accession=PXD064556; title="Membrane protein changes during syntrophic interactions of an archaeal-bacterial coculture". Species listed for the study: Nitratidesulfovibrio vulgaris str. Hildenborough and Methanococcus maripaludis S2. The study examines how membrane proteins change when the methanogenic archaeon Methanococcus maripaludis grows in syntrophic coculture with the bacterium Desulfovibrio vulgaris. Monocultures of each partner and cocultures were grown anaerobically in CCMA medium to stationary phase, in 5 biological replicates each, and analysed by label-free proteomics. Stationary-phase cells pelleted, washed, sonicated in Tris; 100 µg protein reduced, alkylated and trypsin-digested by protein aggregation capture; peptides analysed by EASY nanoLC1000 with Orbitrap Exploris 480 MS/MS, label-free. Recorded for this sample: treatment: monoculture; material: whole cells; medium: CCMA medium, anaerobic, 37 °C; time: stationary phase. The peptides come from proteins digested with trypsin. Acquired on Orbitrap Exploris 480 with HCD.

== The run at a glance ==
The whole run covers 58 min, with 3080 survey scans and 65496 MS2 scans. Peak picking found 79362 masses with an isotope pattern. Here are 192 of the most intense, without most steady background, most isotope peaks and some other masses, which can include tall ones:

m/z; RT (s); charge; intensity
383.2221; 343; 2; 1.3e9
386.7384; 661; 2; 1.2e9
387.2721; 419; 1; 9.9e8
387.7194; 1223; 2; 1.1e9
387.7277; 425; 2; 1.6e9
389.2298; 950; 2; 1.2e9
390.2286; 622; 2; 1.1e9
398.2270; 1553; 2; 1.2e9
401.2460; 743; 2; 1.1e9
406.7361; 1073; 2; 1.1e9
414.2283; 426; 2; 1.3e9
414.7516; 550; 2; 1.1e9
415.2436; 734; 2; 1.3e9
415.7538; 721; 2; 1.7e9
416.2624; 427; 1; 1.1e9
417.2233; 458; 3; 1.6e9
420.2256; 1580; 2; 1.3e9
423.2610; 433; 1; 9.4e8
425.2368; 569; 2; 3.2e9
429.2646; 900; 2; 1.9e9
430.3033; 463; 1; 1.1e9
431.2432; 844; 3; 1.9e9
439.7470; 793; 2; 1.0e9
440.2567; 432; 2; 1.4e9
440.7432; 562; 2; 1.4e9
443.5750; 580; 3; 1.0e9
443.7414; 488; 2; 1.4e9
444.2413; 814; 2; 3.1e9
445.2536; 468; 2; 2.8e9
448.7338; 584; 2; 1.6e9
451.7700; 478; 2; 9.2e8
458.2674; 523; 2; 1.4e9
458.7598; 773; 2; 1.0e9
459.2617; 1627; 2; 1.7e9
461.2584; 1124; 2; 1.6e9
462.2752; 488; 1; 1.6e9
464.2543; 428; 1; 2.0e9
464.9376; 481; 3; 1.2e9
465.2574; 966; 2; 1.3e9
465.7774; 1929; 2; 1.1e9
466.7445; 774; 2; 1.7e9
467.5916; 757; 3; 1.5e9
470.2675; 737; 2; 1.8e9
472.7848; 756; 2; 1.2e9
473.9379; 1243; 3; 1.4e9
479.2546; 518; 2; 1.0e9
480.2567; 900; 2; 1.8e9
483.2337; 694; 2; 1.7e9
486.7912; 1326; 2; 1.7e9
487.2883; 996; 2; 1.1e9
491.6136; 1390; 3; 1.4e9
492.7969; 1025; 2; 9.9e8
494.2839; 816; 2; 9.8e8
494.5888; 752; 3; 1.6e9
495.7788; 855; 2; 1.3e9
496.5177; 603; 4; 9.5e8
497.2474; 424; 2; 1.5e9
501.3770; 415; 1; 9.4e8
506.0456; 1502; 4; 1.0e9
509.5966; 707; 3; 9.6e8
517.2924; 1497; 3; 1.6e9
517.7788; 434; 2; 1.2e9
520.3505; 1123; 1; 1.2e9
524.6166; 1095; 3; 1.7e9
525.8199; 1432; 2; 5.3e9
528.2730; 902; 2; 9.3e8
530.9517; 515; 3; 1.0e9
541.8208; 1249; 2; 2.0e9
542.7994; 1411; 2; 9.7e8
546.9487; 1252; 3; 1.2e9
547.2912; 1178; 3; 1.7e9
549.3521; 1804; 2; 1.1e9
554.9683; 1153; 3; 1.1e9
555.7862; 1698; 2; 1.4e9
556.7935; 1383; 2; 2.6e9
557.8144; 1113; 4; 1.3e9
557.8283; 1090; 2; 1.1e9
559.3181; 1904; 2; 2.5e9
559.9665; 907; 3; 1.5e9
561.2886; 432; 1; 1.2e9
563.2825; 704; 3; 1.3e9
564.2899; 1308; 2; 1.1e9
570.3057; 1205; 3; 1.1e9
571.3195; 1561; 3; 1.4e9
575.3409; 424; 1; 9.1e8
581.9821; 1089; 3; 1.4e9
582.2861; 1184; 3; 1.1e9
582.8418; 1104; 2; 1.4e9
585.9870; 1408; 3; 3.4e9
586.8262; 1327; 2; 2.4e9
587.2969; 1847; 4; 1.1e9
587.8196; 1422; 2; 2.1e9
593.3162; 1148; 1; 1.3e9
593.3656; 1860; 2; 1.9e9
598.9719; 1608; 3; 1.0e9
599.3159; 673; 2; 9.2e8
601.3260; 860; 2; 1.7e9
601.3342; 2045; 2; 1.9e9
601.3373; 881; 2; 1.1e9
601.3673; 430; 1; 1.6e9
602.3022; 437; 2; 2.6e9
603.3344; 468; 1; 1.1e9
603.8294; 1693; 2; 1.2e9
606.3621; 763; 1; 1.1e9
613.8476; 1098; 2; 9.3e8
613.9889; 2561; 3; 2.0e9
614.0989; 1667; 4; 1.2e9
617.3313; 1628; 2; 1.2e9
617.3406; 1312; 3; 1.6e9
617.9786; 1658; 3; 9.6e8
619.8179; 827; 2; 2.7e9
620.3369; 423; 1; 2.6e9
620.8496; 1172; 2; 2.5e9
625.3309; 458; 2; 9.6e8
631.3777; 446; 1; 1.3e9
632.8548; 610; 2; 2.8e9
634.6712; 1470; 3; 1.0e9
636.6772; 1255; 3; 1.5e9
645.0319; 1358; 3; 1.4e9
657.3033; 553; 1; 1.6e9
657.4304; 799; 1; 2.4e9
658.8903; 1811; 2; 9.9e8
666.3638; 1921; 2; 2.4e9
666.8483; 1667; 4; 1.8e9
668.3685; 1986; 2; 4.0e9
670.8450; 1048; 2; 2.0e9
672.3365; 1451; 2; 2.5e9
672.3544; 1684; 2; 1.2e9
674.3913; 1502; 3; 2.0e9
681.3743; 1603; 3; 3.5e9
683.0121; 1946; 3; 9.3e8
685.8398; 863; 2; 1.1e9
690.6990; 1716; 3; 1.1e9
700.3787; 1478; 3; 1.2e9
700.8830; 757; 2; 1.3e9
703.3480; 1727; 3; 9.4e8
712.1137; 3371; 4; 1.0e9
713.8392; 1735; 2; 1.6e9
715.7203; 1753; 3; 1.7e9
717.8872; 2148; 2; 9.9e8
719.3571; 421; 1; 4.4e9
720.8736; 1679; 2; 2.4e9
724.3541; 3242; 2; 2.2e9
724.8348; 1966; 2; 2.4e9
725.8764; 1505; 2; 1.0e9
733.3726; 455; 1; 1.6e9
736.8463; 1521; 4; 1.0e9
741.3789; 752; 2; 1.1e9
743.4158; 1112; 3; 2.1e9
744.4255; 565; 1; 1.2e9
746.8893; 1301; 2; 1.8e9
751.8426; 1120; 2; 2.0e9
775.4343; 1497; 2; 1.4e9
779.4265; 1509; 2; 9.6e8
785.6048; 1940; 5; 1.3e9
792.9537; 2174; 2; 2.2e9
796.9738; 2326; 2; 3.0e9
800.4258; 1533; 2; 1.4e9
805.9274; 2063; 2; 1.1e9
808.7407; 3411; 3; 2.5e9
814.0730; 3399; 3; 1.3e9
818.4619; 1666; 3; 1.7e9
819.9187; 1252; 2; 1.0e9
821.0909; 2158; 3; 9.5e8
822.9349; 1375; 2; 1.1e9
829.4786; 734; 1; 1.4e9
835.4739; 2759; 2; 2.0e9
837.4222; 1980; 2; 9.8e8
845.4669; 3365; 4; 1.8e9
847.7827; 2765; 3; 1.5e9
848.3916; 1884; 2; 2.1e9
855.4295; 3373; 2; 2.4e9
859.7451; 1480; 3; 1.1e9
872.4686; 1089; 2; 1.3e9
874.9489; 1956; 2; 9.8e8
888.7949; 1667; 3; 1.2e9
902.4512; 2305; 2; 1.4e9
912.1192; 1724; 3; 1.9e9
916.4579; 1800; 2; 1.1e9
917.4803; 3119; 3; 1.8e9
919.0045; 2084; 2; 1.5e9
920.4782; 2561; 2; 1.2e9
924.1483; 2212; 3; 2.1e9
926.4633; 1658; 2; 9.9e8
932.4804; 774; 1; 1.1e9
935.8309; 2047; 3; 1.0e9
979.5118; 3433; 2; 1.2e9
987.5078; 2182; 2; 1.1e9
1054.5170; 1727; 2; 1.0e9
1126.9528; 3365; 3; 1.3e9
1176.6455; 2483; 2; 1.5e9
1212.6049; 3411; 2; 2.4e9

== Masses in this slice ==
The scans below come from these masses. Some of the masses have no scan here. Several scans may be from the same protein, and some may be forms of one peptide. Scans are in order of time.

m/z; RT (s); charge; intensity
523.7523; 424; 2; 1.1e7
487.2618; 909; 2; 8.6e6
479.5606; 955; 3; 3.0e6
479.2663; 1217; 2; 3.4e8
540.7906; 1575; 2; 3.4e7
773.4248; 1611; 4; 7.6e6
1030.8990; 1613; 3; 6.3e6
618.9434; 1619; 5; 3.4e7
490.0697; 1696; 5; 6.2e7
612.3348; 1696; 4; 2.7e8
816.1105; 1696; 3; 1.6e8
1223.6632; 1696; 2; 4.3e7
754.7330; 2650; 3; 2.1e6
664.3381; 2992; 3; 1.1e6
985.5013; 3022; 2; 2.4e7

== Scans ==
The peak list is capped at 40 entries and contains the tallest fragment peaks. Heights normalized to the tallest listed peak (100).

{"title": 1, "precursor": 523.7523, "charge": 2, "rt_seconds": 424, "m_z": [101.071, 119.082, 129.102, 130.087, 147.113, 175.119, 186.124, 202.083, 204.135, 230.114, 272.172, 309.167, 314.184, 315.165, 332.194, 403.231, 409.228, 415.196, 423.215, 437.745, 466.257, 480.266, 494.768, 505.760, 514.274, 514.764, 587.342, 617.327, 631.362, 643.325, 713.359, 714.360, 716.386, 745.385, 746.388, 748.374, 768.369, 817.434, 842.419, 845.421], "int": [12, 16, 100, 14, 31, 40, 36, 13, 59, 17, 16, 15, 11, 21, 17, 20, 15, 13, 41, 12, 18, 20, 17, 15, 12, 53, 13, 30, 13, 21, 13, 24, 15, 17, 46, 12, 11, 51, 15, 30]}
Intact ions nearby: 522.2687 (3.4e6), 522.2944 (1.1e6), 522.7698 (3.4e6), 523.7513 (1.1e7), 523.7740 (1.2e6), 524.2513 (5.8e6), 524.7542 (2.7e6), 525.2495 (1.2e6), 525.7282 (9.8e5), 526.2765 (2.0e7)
Matches:
1. SNPMHAHPR (prob. 99%)
Source protein: Tungsten-containing formylmethanofuran dehydrogenase 2 subunit B (fwdB, Q6LWL8)
Explained peaks: 175.119: y1, 202.083: b2, 272.172: y2, 309.167: y5²⁺, 409.228: y3, 423.215: y7²⁺, 480.266: y4, 617.327: y5, 748.374: y6, 845.421: y7

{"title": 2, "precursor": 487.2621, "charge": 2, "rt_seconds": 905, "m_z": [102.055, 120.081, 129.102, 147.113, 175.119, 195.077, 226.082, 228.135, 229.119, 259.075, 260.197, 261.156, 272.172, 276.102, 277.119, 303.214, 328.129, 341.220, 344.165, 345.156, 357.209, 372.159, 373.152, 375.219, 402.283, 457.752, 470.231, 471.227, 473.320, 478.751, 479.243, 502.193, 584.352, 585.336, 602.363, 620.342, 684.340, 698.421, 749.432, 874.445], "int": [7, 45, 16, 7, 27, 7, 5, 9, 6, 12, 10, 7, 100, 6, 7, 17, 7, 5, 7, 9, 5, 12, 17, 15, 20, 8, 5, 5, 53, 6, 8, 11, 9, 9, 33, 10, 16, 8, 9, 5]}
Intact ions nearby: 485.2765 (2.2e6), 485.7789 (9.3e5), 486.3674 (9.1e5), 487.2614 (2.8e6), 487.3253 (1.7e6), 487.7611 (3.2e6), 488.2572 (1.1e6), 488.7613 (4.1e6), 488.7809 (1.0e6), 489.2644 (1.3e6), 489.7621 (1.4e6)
Matches:
1. QM[Oxidation]IVVDPR (prob. 99%)
Source protein: Tungsten-containing formylmethanofuran dehydrogenase 2 subunit B (fwdB, Q6LWL8)
Explained peaks: 175.119: y1, 259.075: b2-NH3, 272.172: y2, 276.102: b2, 372.159: b3-NH3, 471.227: b4-NH3, 478.751: parent-NH3²⁺, 585.336: y5, 684.340: b6-H2O, 698.421: y6

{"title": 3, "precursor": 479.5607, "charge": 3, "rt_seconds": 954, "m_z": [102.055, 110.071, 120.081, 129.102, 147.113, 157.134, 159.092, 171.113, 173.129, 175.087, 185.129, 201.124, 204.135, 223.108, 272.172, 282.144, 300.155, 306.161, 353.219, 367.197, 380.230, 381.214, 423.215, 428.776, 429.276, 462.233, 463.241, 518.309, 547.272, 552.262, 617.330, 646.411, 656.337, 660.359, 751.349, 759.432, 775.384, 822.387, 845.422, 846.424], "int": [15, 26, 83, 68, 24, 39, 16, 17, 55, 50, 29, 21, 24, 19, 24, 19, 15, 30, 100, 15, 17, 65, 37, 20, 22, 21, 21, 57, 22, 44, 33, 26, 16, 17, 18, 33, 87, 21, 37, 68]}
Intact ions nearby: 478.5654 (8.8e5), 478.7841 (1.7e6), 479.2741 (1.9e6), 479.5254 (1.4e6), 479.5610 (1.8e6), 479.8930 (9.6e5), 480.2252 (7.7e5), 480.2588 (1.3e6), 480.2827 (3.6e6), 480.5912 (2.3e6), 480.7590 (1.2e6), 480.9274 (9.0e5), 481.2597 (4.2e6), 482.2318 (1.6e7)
Against scan 1, the neutral mass is about 390.17 Da heavier. Recurring here: that scan's y2, y5, y7 and y7²⁺.
Matches:
1. FWGSNPMHAHPR (prob. 90%)
Source protein: Tungsten-containing formylmethanofuran dehydrogenase 2 subunit B (fwdB, Q6LWL8)
Explained peaks: 110.071: immonium H, 120.081: immonium F, 159.092: immonium W, 272.172: y2, 306.161: a2, 423.215: y7²⁺, 463.241: y4-NH3, 552.262: y10²⁺, 617.330: y5, 845.422: y7
Likely co-fragmented peptide: LADIEAEAK (2+, m/z 480.26): 147.113: y1, 185.129: b2, 300.155: b3, 547.272: y5, 660.359: y6, 775.384: y7, 846.424: y8

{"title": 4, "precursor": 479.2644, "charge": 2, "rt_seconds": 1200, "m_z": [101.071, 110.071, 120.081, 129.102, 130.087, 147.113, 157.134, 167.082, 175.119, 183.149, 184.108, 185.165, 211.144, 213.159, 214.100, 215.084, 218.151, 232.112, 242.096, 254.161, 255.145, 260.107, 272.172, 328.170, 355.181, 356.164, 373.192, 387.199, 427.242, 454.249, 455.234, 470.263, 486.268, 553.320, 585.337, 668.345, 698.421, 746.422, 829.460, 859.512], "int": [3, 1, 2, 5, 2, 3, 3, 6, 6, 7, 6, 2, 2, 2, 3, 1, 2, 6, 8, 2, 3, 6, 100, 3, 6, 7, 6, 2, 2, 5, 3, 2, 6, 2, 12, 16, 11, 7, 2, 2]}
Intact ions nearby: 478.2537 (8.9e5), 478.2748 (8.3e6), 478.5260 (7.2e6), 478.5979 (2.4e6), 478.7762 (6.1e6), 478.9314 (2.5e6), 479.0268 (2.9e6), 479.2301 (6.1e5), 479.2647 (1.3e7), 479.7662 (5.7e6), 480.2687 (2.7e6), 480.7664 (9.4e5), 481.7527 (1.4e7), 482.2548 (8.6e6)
Relative to scan 2, this peptide measures about 16.00 Da lighter. Recurring here: scan 2's y1, y2, y5 and y6. Shifted by that mass: that scan's b2 to 260.107.
Matches:
1. QMIVVDPR (prob. 99%)
Source protein: Tungsten-containing formylmethanofuran dehydrogenase 2 subunit B (fwdB, Q6LWL8)
Explained peaks: 101.071: a1, 175.119: y1, 185.165: int(IV-CO), 213.159: int(IV), 232.112: a2, 242.096: b2-H2O, 254.161: y2-H2O, 255.145: y2-NH3, 260.107: b2, 272.172: y2, 355.181: b3-H2O, 356.164: b3-NH3, 373.192: b3, 387.199: y3, 454.249: b4-H2O, 455.234: b4-NH3, 470.263: parent-H2O²⁺, 486.268: y4, 553.320: b5-H2O, 585.337: y5, 668.345: b6-H2O, 698.421: y6, 829.460: y7

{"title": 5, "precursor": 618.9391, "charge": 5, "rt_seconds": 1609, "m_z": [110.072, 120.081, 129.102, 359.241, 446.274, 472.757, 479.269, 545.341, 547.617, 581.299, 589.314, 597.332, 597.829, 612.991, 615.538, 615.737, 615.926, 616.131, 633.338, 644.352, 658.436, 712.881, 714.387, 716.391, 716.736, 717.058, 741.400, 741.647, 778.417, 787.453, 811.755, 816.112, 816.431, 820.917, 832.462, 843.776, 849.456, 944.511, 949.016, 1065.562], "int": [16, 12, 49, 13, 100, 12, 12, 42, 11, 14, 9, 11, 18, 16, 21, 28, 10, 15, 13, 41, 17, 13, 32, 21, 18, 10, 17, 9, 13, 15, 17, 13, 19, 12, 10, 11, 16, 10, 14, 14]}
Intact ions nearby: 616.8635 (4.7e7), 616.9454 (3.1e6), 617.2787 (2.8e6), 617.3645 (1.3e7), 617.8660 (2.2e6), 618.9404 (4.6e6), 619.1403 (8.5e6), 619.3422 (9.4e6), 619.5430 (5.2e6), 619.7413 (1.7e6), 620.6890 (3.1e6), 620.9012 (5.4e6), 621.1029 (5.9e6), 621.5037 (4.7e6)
Matches:
1. KTDTAKLADIHLQVEPHKDYELVSALR (prob. 99%)
Source protein: Tungsten-containing formylmethanofuran dehydrogenase 2 subunit B (fwdB, Q6LWL8)
Explained peaks: 110.072: immonium H, 359.241: y3, 446.274: y4, 472.757: b9²⁺, 479.269: b13³⁺, 545.341: y5, 589.314: b11-NH3²⁺, 597.332: y10²⁺, 597.829: b11²⁺, 615.538: parent-NH3⁵⁺, 615.737: parent-NH3⁵⁺+i, 633.338: b17³⁺, 658.436: y6, 714.387: y12²⁺, 716.391: y18³⁺, 778.417: y20³⁺, 811.755: b21³⁺, 816.112: y21³⁺, 832.462: b15²⁺, 849.456: b22³⁺, 944.511: b9, 949.016: y16²⁺, 1065.562: y9

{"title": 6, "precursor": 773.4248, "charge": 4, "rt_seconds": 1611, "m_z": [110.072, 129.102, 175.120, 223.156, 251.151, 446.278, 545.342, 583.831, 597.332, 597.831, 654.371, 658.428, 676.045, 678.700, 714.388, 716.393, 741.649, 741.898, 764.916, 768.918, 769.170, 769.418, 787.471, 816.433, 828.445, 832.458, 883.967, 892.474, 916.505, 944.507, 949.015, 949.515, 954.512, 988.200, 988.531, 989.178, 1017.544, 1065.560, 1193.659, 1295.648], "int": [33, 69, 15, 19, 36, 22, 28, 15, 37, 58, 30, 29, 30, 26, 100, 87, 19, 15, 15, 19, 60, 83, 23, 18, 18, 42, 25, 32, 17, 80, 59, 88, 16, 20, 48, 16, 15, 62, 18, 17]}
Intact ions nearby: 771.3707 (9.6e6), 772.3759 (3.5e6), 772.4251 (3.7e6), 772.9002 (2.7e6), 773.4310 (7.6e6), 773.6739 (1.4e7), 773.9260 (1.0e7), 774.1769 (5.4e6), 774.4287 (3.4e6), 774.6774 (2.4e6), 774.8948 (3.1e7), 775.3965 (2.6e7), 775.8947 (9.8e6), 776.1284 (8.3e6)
The same neutral mass as scan 5, at another charge and at about the same time. The peaks in common include that scan's y4, y5, y6, y9, y10²⁺, y12²⁺, y16²⁺ and y18³⁺.
Matches:
1. KTDTAKLADIHLQVEPHKDYELVSALR (prob. 99%)
Source protein: Tungsten-containing formylmethanofuran dehydrogenase 2 subunit B (fwdB, Q6LWL8)
Explained peaks: 110.072: immonium H, 175.120: y1, 223.156: int(IH-CO), 251.151: int(IH), 446.278: y4, 545.342: y5, 597.332: y10²⁺, 597.831: b11²⁺, 654.371: b12²⁺, 658.428: y6, 676.045: b18³⁺, 678.700: y17³⁺, 714.388: y12²⁺, 716.393: y18³⁺, 768.918: parent-H2O⁴⁺, 769.170: parent-NH3⁴⁺, 769.418: parent-NH3⁴⁺+i, 787.471: y7, 828.445: y14²⁺, 832.458: b15²⁺, 883.967: y15-NH3²⁺, 892.474: y15²⁺, 944.507: b9, 949.015: y16²⁺, 949.515: b17²⁺, 954.512: y25³⁺, 988.200: y26³⁺, 988.531: y26³⁺+i, 1017.544: y17²⁺, 1065.560: y9, 1193.659: y10

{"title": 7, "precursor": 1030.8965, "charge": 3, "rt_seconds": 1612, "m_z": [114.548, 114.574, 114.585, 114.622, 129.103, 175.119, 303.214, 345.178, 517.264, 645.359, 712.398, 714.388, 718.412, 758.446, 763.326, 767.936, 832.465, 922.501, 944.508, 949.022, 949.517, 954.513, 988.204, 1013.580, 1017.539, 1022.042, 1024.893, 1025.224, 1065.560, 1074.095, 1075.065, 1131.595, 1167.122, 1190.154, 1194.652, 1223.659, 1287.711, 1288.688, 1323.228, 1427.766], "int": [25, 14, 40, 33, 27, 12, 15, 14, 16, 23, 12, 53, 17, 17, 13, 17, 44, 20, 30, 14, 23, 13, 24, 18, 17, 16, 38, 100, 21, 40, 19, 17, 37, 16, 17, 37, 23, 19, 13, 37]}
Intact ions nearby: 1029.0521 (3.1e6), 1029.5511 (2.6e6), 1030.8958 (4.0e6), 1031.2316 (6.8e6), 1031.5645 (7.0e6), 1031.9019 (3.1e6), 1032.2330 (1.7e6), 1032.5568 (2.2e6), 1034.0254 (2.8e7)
The same neutral mass as scan 6, in a different charge state and at about the same time. Recurring here: scan 6's b15²⁺, b17²⁺, y1, y9, y12²⁺, y16²⁺, y17²⁺ and y25³⁺.
Matches:
1. KTDTAKLADIHLQVEPHKDYELVSALR (prob. 99%)
Source protein: Tungsten-containing formylmethanofuran dehydrogenase 2 subunit B (fwdB, Q6LWL8)
Explained peaks: 175.119: y1, 345.178: b3, 517.264: b5, 645.359: b6, 714.388: y12²⁺, 758.446: b7, 767.936: b14²⁺, 832.465: b15²⁺, 944.508: b9, 949.022: y16²⁺, 949.517: b17²⁺, 954.513: y25³⁺, 1017.539: y17²⁺, 1024.893: parent-H2O³⁺, 1025.224: parent-NH3³⁺, 1065.560: y9, 1074.095: y18²⁺, 1131.595: y19²⁺, 1167.122: y20²⁺, 1194.652: b11, 1223.659: y21²⁺, 1287.711: y22²⁺, 1323.228: y23²⁺, 1427.766: y12

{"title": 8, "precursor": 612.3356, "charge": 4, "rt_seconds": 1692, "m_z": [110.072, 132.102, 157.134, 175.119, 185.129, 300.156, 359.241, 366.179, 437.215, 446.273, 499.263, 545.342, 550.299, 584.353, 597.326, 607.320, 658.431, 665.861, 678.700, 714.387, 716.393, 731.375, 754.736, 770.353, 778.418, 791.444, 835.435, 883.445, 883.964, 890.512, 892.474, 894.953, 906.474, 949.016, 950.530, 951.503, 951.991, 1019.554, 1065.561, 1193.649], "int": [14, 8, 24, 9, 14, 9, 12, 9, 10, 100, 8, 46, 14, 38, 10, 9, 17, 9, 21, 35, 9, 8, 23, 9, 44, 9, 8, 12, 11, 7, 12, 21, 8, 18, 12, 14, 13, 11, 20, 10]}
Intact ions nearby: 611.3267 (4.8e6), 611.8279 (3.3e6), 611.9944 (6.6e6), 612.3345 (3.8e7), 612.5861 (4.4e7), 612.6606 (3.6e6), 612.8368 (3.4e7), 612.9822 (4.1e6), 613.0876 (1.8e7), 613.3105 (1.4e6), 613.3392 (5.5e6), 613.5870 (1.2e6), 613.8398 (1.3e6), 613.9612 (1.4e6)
Compared with scan 5, this peptide measures about 644.35 Da lighter. Shared peaks include scan 5's y5, y6, y9, y10²⁺, y12²⁺, y16²⁺, y18³⁺ and y20³⁺.
Matches:
1. LADIHLQVEPHKDYELVSALR (prob. 99%)
Source protein: Tungsten-containing formylmethanofuran dehydrogenase 2 subunit B (fwdB, Q6LWL8)
Explained peaks: 110.072: immonium H, 157.134: a2, 175.119: y1, 185.129: b2, 300.156: b3, 359.241: y3, 366.179: int(DIH), 437.215: int(ADIH), 446.273: y4, 545.342: y5, 550.299: b5, 597.326: y10²⁺, 658.431: y6, 665.861: y11²⁺, 678.700: y17³⁺, 714.387: y12²⁺, 716.393: y18³⁺, 754.736: y19³⁺, 770.353: int(PHKDYE), 778.418: y20³⁺, 791.444: b7, 883.964: y15-NH3²⁺, 890.512: b8, 892.474: y15²⁺, 894.953: b15²⁺, 949.016: y16²⁺, 950.530: y8, 951.503: b16²⁺, 1019.554: b9, 1065.561: y9, 1193.649: y10

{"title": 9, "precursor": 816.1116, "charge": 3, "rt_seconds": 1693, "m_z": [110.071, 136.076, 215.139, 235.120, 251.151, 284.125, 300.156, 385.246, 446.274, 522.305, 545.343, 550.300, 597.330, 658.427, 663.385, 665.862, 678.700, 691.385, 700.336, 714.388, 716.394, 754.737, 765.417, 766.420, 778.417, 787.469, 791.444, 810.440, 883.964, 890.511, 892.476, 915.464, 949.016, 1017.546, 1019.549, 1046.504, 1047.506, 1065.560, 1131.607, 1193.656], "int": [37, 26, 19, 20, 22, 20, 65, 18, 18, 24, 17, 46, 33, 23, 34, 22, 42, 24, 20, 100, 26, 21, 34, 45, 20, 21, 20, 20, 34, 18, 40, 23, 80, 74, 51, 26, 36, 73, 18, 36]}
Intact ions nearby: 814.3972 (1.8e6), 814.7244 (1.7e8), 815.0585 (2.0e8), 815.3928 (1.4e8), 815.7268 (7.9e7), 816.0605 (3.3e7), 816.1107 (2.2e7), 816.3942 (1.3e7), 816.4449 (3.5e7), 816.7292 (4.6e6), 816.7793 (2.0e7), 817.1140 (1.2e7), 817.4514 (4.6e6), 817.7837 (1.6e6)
Same neutral mass as scan 8, at another charge and at about the same time. The peaks in common include scan 8's y10²⁺, y11²⁺, y12²⁺, y15²⁺, y16²⁺, y18³⁺, y19³⁺ and y20³⁺.
Matches:
1. LADIHLQVEPHKDYELVSALR (prob. 99%)
Source protein: Tungsten-containing formylmethanofuran dehydrogenase 2 subunit B (fwdB, Q6LWL8)
Explained peaks: 110.071: immonium H, 136.076: immonium Y, 235.120: int(PH), 251.151: int(IH), 300.156: b3, 446.274: y4, 522.305: a5, 545.343: y5, 550.300: b5, 597.330: y10²⁺, 658.427: y6, 663.385: b6, 665.862: y11²⁺, 691.385: b12²⁺, 714.388: y12²⁺, 716.394: y18³⁺, 754.737: y19³⁺, 778.417: y20³⁺, 787.469: y7, 791.444: b7, 810.440: parent-NH3³⁺, 883.964: y15-NH3²⁺, 890.511: b8, 892.476: y15²⁺, 949.016: y16²⁺, 1017.546: y17²⁺, 1019.549: b9, 1065.560: y9, 1131.607: y19²⁺, 1193.656: y10

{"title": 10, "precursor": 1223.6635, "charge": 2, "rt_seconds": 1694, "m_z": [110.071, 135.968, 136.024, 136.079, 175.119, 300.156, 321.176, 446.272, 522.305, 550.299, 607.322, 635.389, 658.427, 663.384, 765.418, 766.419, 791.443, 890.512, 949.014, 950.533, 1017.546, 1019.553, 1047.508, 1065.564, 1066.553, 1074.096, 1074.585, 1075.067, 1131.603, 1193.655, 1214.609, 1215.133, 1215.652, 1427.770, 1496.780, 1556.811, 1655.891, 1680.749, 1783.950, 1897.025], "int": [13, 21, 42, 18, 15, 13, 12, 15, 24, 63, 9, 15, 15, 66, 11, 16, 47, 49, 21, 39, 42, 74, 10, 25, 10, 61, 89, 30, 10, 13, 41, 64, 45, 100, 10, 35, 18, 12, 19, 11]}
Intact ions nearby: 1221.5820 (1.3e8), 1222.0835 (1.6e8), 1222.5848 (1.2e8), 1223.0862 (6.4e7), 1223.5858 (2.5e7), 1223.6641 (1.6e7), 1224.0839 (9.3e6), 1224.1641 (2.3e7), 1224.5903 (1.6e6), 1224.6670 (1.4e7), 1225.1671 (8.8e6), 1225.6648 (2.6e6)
Same neutral mass as scan 9, in a different charge state and at about the same time. Shared peaks include that scan's b9, y4, y6, y9, y10, y16²⁺, y17²⁺ and y19²⁺.
Matches:
1. LADIHLQVEPHKDYELVSALR (prob. 99%)
Source protein: Tungsten-containing formylmethanofuran dehydrogenase 2 subunit B (fwdB, Q6LWL8)
Explained peaks: 110.071: immonium H, 175.119: y1, 300.156: b3, 446.272: y4, 522.305: a5, 550.299: b5, 635.389: a6, 658.427: y6, 663.384: b6, 791.443: b7, 890.512: b8, 949.014: y16²⁺, 950.533: y8, 1017.546: y17²⁺, 1019.553: b9, 1065.564: y9, 1074.096: y18²⁺, 1131.603: y19²⁺, 1193.655: y10, 1427.770: y12, 1496.780: b13, 1556.811: y13, 1655.891: y14, 1783.950: y15, 1897.025: y16

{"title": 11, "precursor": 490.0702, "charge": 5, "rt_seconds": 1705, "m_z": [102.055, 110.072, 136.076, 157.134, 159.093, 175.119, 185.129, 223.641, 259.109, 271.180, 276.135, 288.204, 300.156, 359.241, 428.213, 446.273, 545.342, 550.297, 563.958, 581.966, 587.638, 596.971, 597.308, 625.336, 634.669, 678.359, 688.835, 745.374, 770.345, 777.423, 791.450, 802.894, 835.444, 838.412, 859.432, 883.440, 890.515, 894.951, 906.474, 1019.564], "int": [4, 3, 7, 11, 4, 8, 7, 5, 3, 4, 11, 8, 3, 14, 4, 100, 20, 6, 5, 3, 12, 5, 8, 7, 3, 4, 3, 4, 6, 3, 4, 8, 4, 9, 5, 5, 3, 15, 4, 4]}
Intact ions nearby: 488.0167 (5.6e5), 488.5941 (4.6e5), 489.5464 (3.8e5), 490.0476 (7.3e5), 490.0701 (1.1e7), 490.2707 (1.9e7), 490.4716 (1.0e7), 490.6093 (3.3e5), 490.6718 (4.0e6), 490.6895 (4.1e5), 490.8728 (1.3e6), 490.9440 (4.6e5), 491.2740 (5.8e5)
Same neutral mass as scan 8, at another charge and at about the same time. The peaks in common include scan 8's b7, b8, b9, b15²⁺, y1, y3, y4 and y5.
Matches:
1. LADIHLQVEPHKDYELVSALR (prob. 99%)
Source protein: Tungsten-containing formylmethanofuran dehydrogenase 2 subunit B (fwdB, Q6LWL8)
Explained peaks: 102.055: immonium E, 110.072: immonium H, 136.076: immonium Y, 157.134: a2, 175.119: y1, 185.129: b2, 223.641: y4²⁺, 271.180: y2-NH3, 288.204: y2, 300.156: b3, 359.241: y3, 446.273: y4, 545.342: y5, 550.297: b5, 596.971: b15³⁺, 597.308: b15³⁺+i, 634.669: b16³⁺, 770.345: int(PHKDYE), 791.450: b7, 890.515: b8, 894.951: b15²⁺, 1019.564: b9

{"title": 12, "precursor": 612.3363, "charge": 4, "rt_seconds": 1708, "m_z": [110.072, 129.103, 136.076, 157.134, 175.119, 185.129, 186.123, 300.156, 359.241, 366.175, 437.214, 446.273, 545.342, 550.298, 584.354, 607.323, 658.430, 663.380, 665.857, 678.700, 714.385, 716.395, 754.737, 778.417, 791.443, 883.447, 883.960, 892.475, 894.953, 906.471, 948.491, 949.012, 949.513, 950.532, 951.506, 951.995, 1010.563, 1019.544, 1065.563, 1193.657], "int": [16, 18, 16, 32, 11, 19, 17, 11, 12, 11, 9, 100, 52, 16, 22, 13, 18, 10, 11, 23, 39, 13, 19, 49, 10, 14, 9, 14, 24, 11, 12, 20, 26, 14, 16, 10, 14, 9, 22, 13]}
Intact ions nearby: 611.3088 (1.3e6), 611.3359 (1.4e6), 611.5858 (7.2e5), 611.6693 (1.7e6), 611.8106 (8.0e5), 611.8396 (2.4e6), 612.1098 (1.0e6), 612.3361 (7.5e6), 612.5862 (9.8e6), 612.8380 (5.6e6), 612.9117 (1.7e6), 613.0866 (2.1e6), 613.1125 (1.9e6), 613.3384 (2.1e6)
Same neutral mass as scan 11, at another charge and at about the same time. The peaks in common include scan 11's b5, b7, b9, b15²⁺, y1, y3, y4 and y5.
Matches:
1. LADIHLQVEPHKDYELVSALR (prob. 99%)
Source protein: Tungsten-containing formylmethanofuran dehydrogenase 2 subunit B (fwdB, Q6LWL8)
Explained peaks: 110.072: immonium H, 136.076: immonium Y, 157.134: a2, 175.119: y1, 185.129: b2, 300.156: b3, 359.241: y3, 366.175: int(DIH), 437.214: int(ADIH), 446.273: y4, 545.342: y5, 550.298: b5, 658.430: y6, 663.380: b6, 665.857: y11²⁺, 678.700: y17³⁺, 714.385: y12²⁺, 716.395: y18³⁺, 754.737: y19³⁺, 778.417: y20³⁺, 791.443: b7, 883.960: y15-NH3²⁺, 892.475: y15²⁺, 894.953: b15²⁺, 949.012: y16²⁺, 949.513: y16²⁺+i, 950.532: y8, 951.506: b16²⁺, 1019.544: b9, 1065.563: y9, 1193.657: y10

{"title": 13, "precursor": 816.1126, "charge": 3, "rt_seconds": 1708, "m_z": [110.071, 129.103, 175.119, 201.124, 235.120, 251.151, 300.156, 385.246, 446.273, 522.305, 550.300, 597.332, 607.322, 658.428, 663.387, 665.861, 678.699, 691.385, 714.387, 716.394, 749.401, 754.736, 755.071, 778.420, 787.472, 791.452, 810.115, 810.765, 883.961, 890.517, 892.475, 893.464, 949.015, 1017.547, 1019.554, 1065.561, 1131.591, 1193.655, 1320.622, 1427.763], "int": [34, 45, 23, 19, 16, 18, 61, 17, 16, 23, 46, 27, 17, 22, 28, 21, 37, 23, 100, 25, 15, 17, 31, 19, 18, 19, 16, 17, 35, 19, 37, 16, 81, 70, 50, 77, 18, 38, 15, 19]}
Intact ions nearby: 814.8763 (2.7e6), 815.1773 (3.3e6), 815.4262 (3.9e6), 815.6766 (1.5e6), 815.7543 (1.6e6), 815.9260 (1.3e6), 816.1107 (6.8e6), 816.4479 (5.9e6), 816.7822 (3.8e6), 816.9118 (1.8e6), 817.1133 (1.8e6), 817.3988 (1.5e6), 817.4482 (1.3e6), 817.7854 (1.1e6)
Same neutral mass as scan 12, in a different charge state and at about the same time. The peaks in common include scan 12's y10, y11²⁺, y12²⁺, y15²⁺, y16²⁺, y18³⁺, y19³⁺ and y20³⁺.
Matches:
1. LADIHLQVEPHKDYELVSALR (prob. 99%)
Source protein: Tungsten-containing formylmethanofuran dehydrogenase 2 subunit B (fwdB, Q6LWL8)
Explained peaks: 110.071: immonium H, 175.119: y1, 235.120: int(PH), 251.151: int(IH), 300.156: b3, 446.273: y4, 522.305: a5, 550.300: b5, 597.332: y10²⁺, 658.428: y6, 663.387: b6, 665.861: y11²⁺, 691.385: b12²⁺, 714.387: y12²⁺, 716.394: y18³⁺, 754.736: y19³⁺, 755.071: y19³⁺+i, 778.420: y20³⁺, 787.472: y7, 883.961: y15-NH3²⁺, 890.517: b8, 892.475: y15²⁺, 949.015: y16²⁺, 1017.547: y17²⁺, 1019.554: b9, 1065.561: y9, 1131.591: y19²⁺, 1193.655: y10, 1427.763: y12

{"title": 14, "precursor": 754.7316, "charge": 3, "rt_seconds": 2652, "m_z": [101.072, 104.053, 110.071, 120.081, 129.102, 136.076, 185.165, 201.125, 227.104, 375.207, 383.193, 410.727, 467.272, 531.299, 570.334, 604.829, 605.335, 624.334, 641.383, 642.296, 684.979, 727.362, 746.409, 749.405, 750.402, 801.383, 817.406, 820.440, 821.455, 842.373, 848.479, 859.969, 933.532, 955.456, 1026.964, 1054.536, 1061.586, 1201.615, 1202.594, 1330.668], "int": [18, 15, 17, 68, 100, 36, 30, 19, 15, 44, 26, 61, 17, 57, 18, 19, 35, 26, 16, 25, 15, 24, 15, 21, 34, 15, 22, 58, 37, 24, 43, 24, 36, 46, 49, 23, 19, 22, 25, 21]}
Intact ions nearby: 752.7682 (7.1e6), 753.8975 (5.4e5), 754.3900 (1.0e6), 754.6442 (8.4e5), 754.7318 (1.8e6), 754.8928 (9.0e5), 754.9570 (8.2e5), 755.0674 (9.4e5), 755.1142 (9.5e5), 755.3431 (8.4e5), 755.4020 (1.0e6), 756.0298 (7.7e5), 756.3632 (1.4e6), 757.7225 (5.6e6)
Matches:
1. HRIIDNAIQFVIDMNAYTK (prob. 90%)
Source protein: Tungsten-containing formylmethanofuran dehydrogenase 2 subunit B (fwdB, Q6LWL8)
Explained peaks: 101.072: immonium Q, 104.053: immonium M, 110.071: immonium H, 120.081: immonium F, 129.102: y1-H2O, 136.076: immonium Y, 375.207: b6²⁺, 410.727: b7²⁺, 467.272: b8²⁺, 531.299: b9²⁺, 604.829: b10²⁺, 749.405: b6, 820.440: b7, 842.373: y7, 933.532: b8, 955.456: y8, 1054.536: y9, 1061.586: b9, 1201.615: y10

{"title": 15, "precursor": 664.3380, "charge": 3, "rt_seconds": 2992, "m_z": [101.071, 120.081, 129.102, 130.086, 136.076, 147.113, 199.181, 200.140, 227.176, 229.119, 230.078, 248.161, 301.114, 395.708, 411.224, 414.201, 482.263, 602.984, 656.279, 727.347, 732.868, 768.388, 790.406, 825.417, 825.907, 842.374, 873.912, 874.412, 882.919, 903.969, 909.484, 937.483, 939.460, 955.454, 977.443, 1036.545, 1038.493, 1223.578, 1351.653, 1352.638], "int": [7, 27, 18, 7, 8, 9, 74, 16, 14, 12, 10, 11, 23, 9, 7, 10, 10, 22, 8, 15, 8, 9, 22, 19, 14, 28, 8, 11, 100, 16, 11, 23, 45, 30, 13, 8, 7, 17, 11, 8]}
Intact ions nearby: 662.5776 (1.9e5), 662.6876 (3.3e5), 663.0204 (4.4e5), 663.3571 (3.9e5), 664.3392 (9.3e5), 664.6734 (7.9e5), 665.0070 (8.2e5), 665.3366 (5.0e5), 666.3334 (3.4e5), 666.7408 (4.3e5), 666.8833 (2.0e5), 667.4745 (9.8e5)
Matches: unidentified

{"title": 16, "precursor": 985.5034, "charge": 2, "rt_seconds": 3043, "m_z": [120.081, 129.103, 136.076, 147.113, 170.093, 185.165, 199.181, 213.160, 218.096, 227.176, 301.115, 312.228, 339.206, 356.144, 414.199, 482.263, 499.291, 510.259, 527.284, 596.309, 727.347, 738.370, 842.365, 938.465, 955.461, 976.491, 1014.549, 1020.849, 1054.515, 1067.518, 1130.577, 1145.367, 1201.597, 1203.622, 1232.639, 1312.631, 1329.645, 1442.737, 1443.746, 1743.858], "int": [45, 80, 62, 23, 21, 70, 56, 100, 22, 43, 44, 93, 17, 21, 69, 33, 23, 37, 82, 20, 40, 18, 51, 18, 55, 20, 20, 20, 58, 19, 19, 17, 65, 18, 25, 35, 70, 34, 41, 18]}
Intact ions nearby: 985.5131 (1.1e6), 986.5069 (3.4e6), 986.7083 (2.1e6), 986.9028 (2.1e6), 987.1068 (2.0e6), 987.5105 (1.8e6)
Matches:
1. IIDNAIQFVIDMNAYTK selected as M+1 (prob. 80%)
2. IIDN[Deamidated]AIQFVIDMNAYTK (prob. 5%)
Source protein: Tungsten-containing formylmethanofuran dehydrogenase 2 subunit B (fwdB, Q6LWL8)
Explained peaks, assuming the first: 120.081: immonium F, 129.103: y1-H2O, 136.076: immonium Y, 147.113: y1, 185.165: int(VI-CO), 199.181: a2, 213.160: int(VI), 227.176: b2, 301.115: int(DNA), 414.199: int(IDNA), 482.263: y4, 499.291: a5, 510.259: b5-NH3, 527.284: b5, 596.309: y5, 727.347: y6, 842.365: y7, 955.461: y8, 976.491: parent-NH3²⁺, 1201.597: y10, 1312.631: y11-NH3, 1329.645: y11, 1442.737: y12, 1443.746: y12+i

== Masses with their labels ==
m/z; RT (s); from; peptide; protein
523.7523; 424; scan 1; SNPMHAHPR; fwdB
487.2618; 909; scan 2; QM[Oxidation]IVVDPR; fwdB
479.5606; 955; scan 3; FWGSNPMHAHPR; fwdB
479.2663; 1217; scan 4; QMIVVDPR; fwdB
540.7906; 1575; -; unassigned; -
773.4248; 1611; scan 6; KTDTAKLADIHLQVEPHKDYELVSALR; fwdB
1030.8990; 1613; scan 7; KTDTAKLADIHLQVEPHKDYELVSALR; fwdB
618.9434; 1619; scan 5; KTDTAKLADIHLQVEPHKDYELVSALR; fwdB
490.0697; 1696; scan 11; LADIHLQVEPHKDYELVSALR; fwdB
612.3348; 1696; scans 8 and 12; LADIHLQVEPHKDYELVSALR; fwdB
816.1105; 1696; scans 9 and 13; LADIHLQVEPHKDYELVSALR; fwdB
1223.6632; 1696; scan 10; LADIHLQVEPHKDYELVSALR; fwdB
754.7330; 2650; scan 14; HRIIDNAIQFVIDMNAYTK; fwdB
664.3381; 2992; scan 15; unassigned; -
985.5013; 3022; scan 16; IIDNAIQFVIDMNAYTK selected as M+1 (modification uncertain); fwdB

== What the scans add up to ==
- Scans 1, 2, 3, 4, 5, 6, 7, 8, 9, 10, 11, 12, 13, 14 and 16: 7 peptides of Tungsten-containing formylmethanofuran dehydrogenase 2 subunit B (fwdB, Q6LWL8). These scans cover residues 150-161, 183-217 and 266-284 of its 434 residues.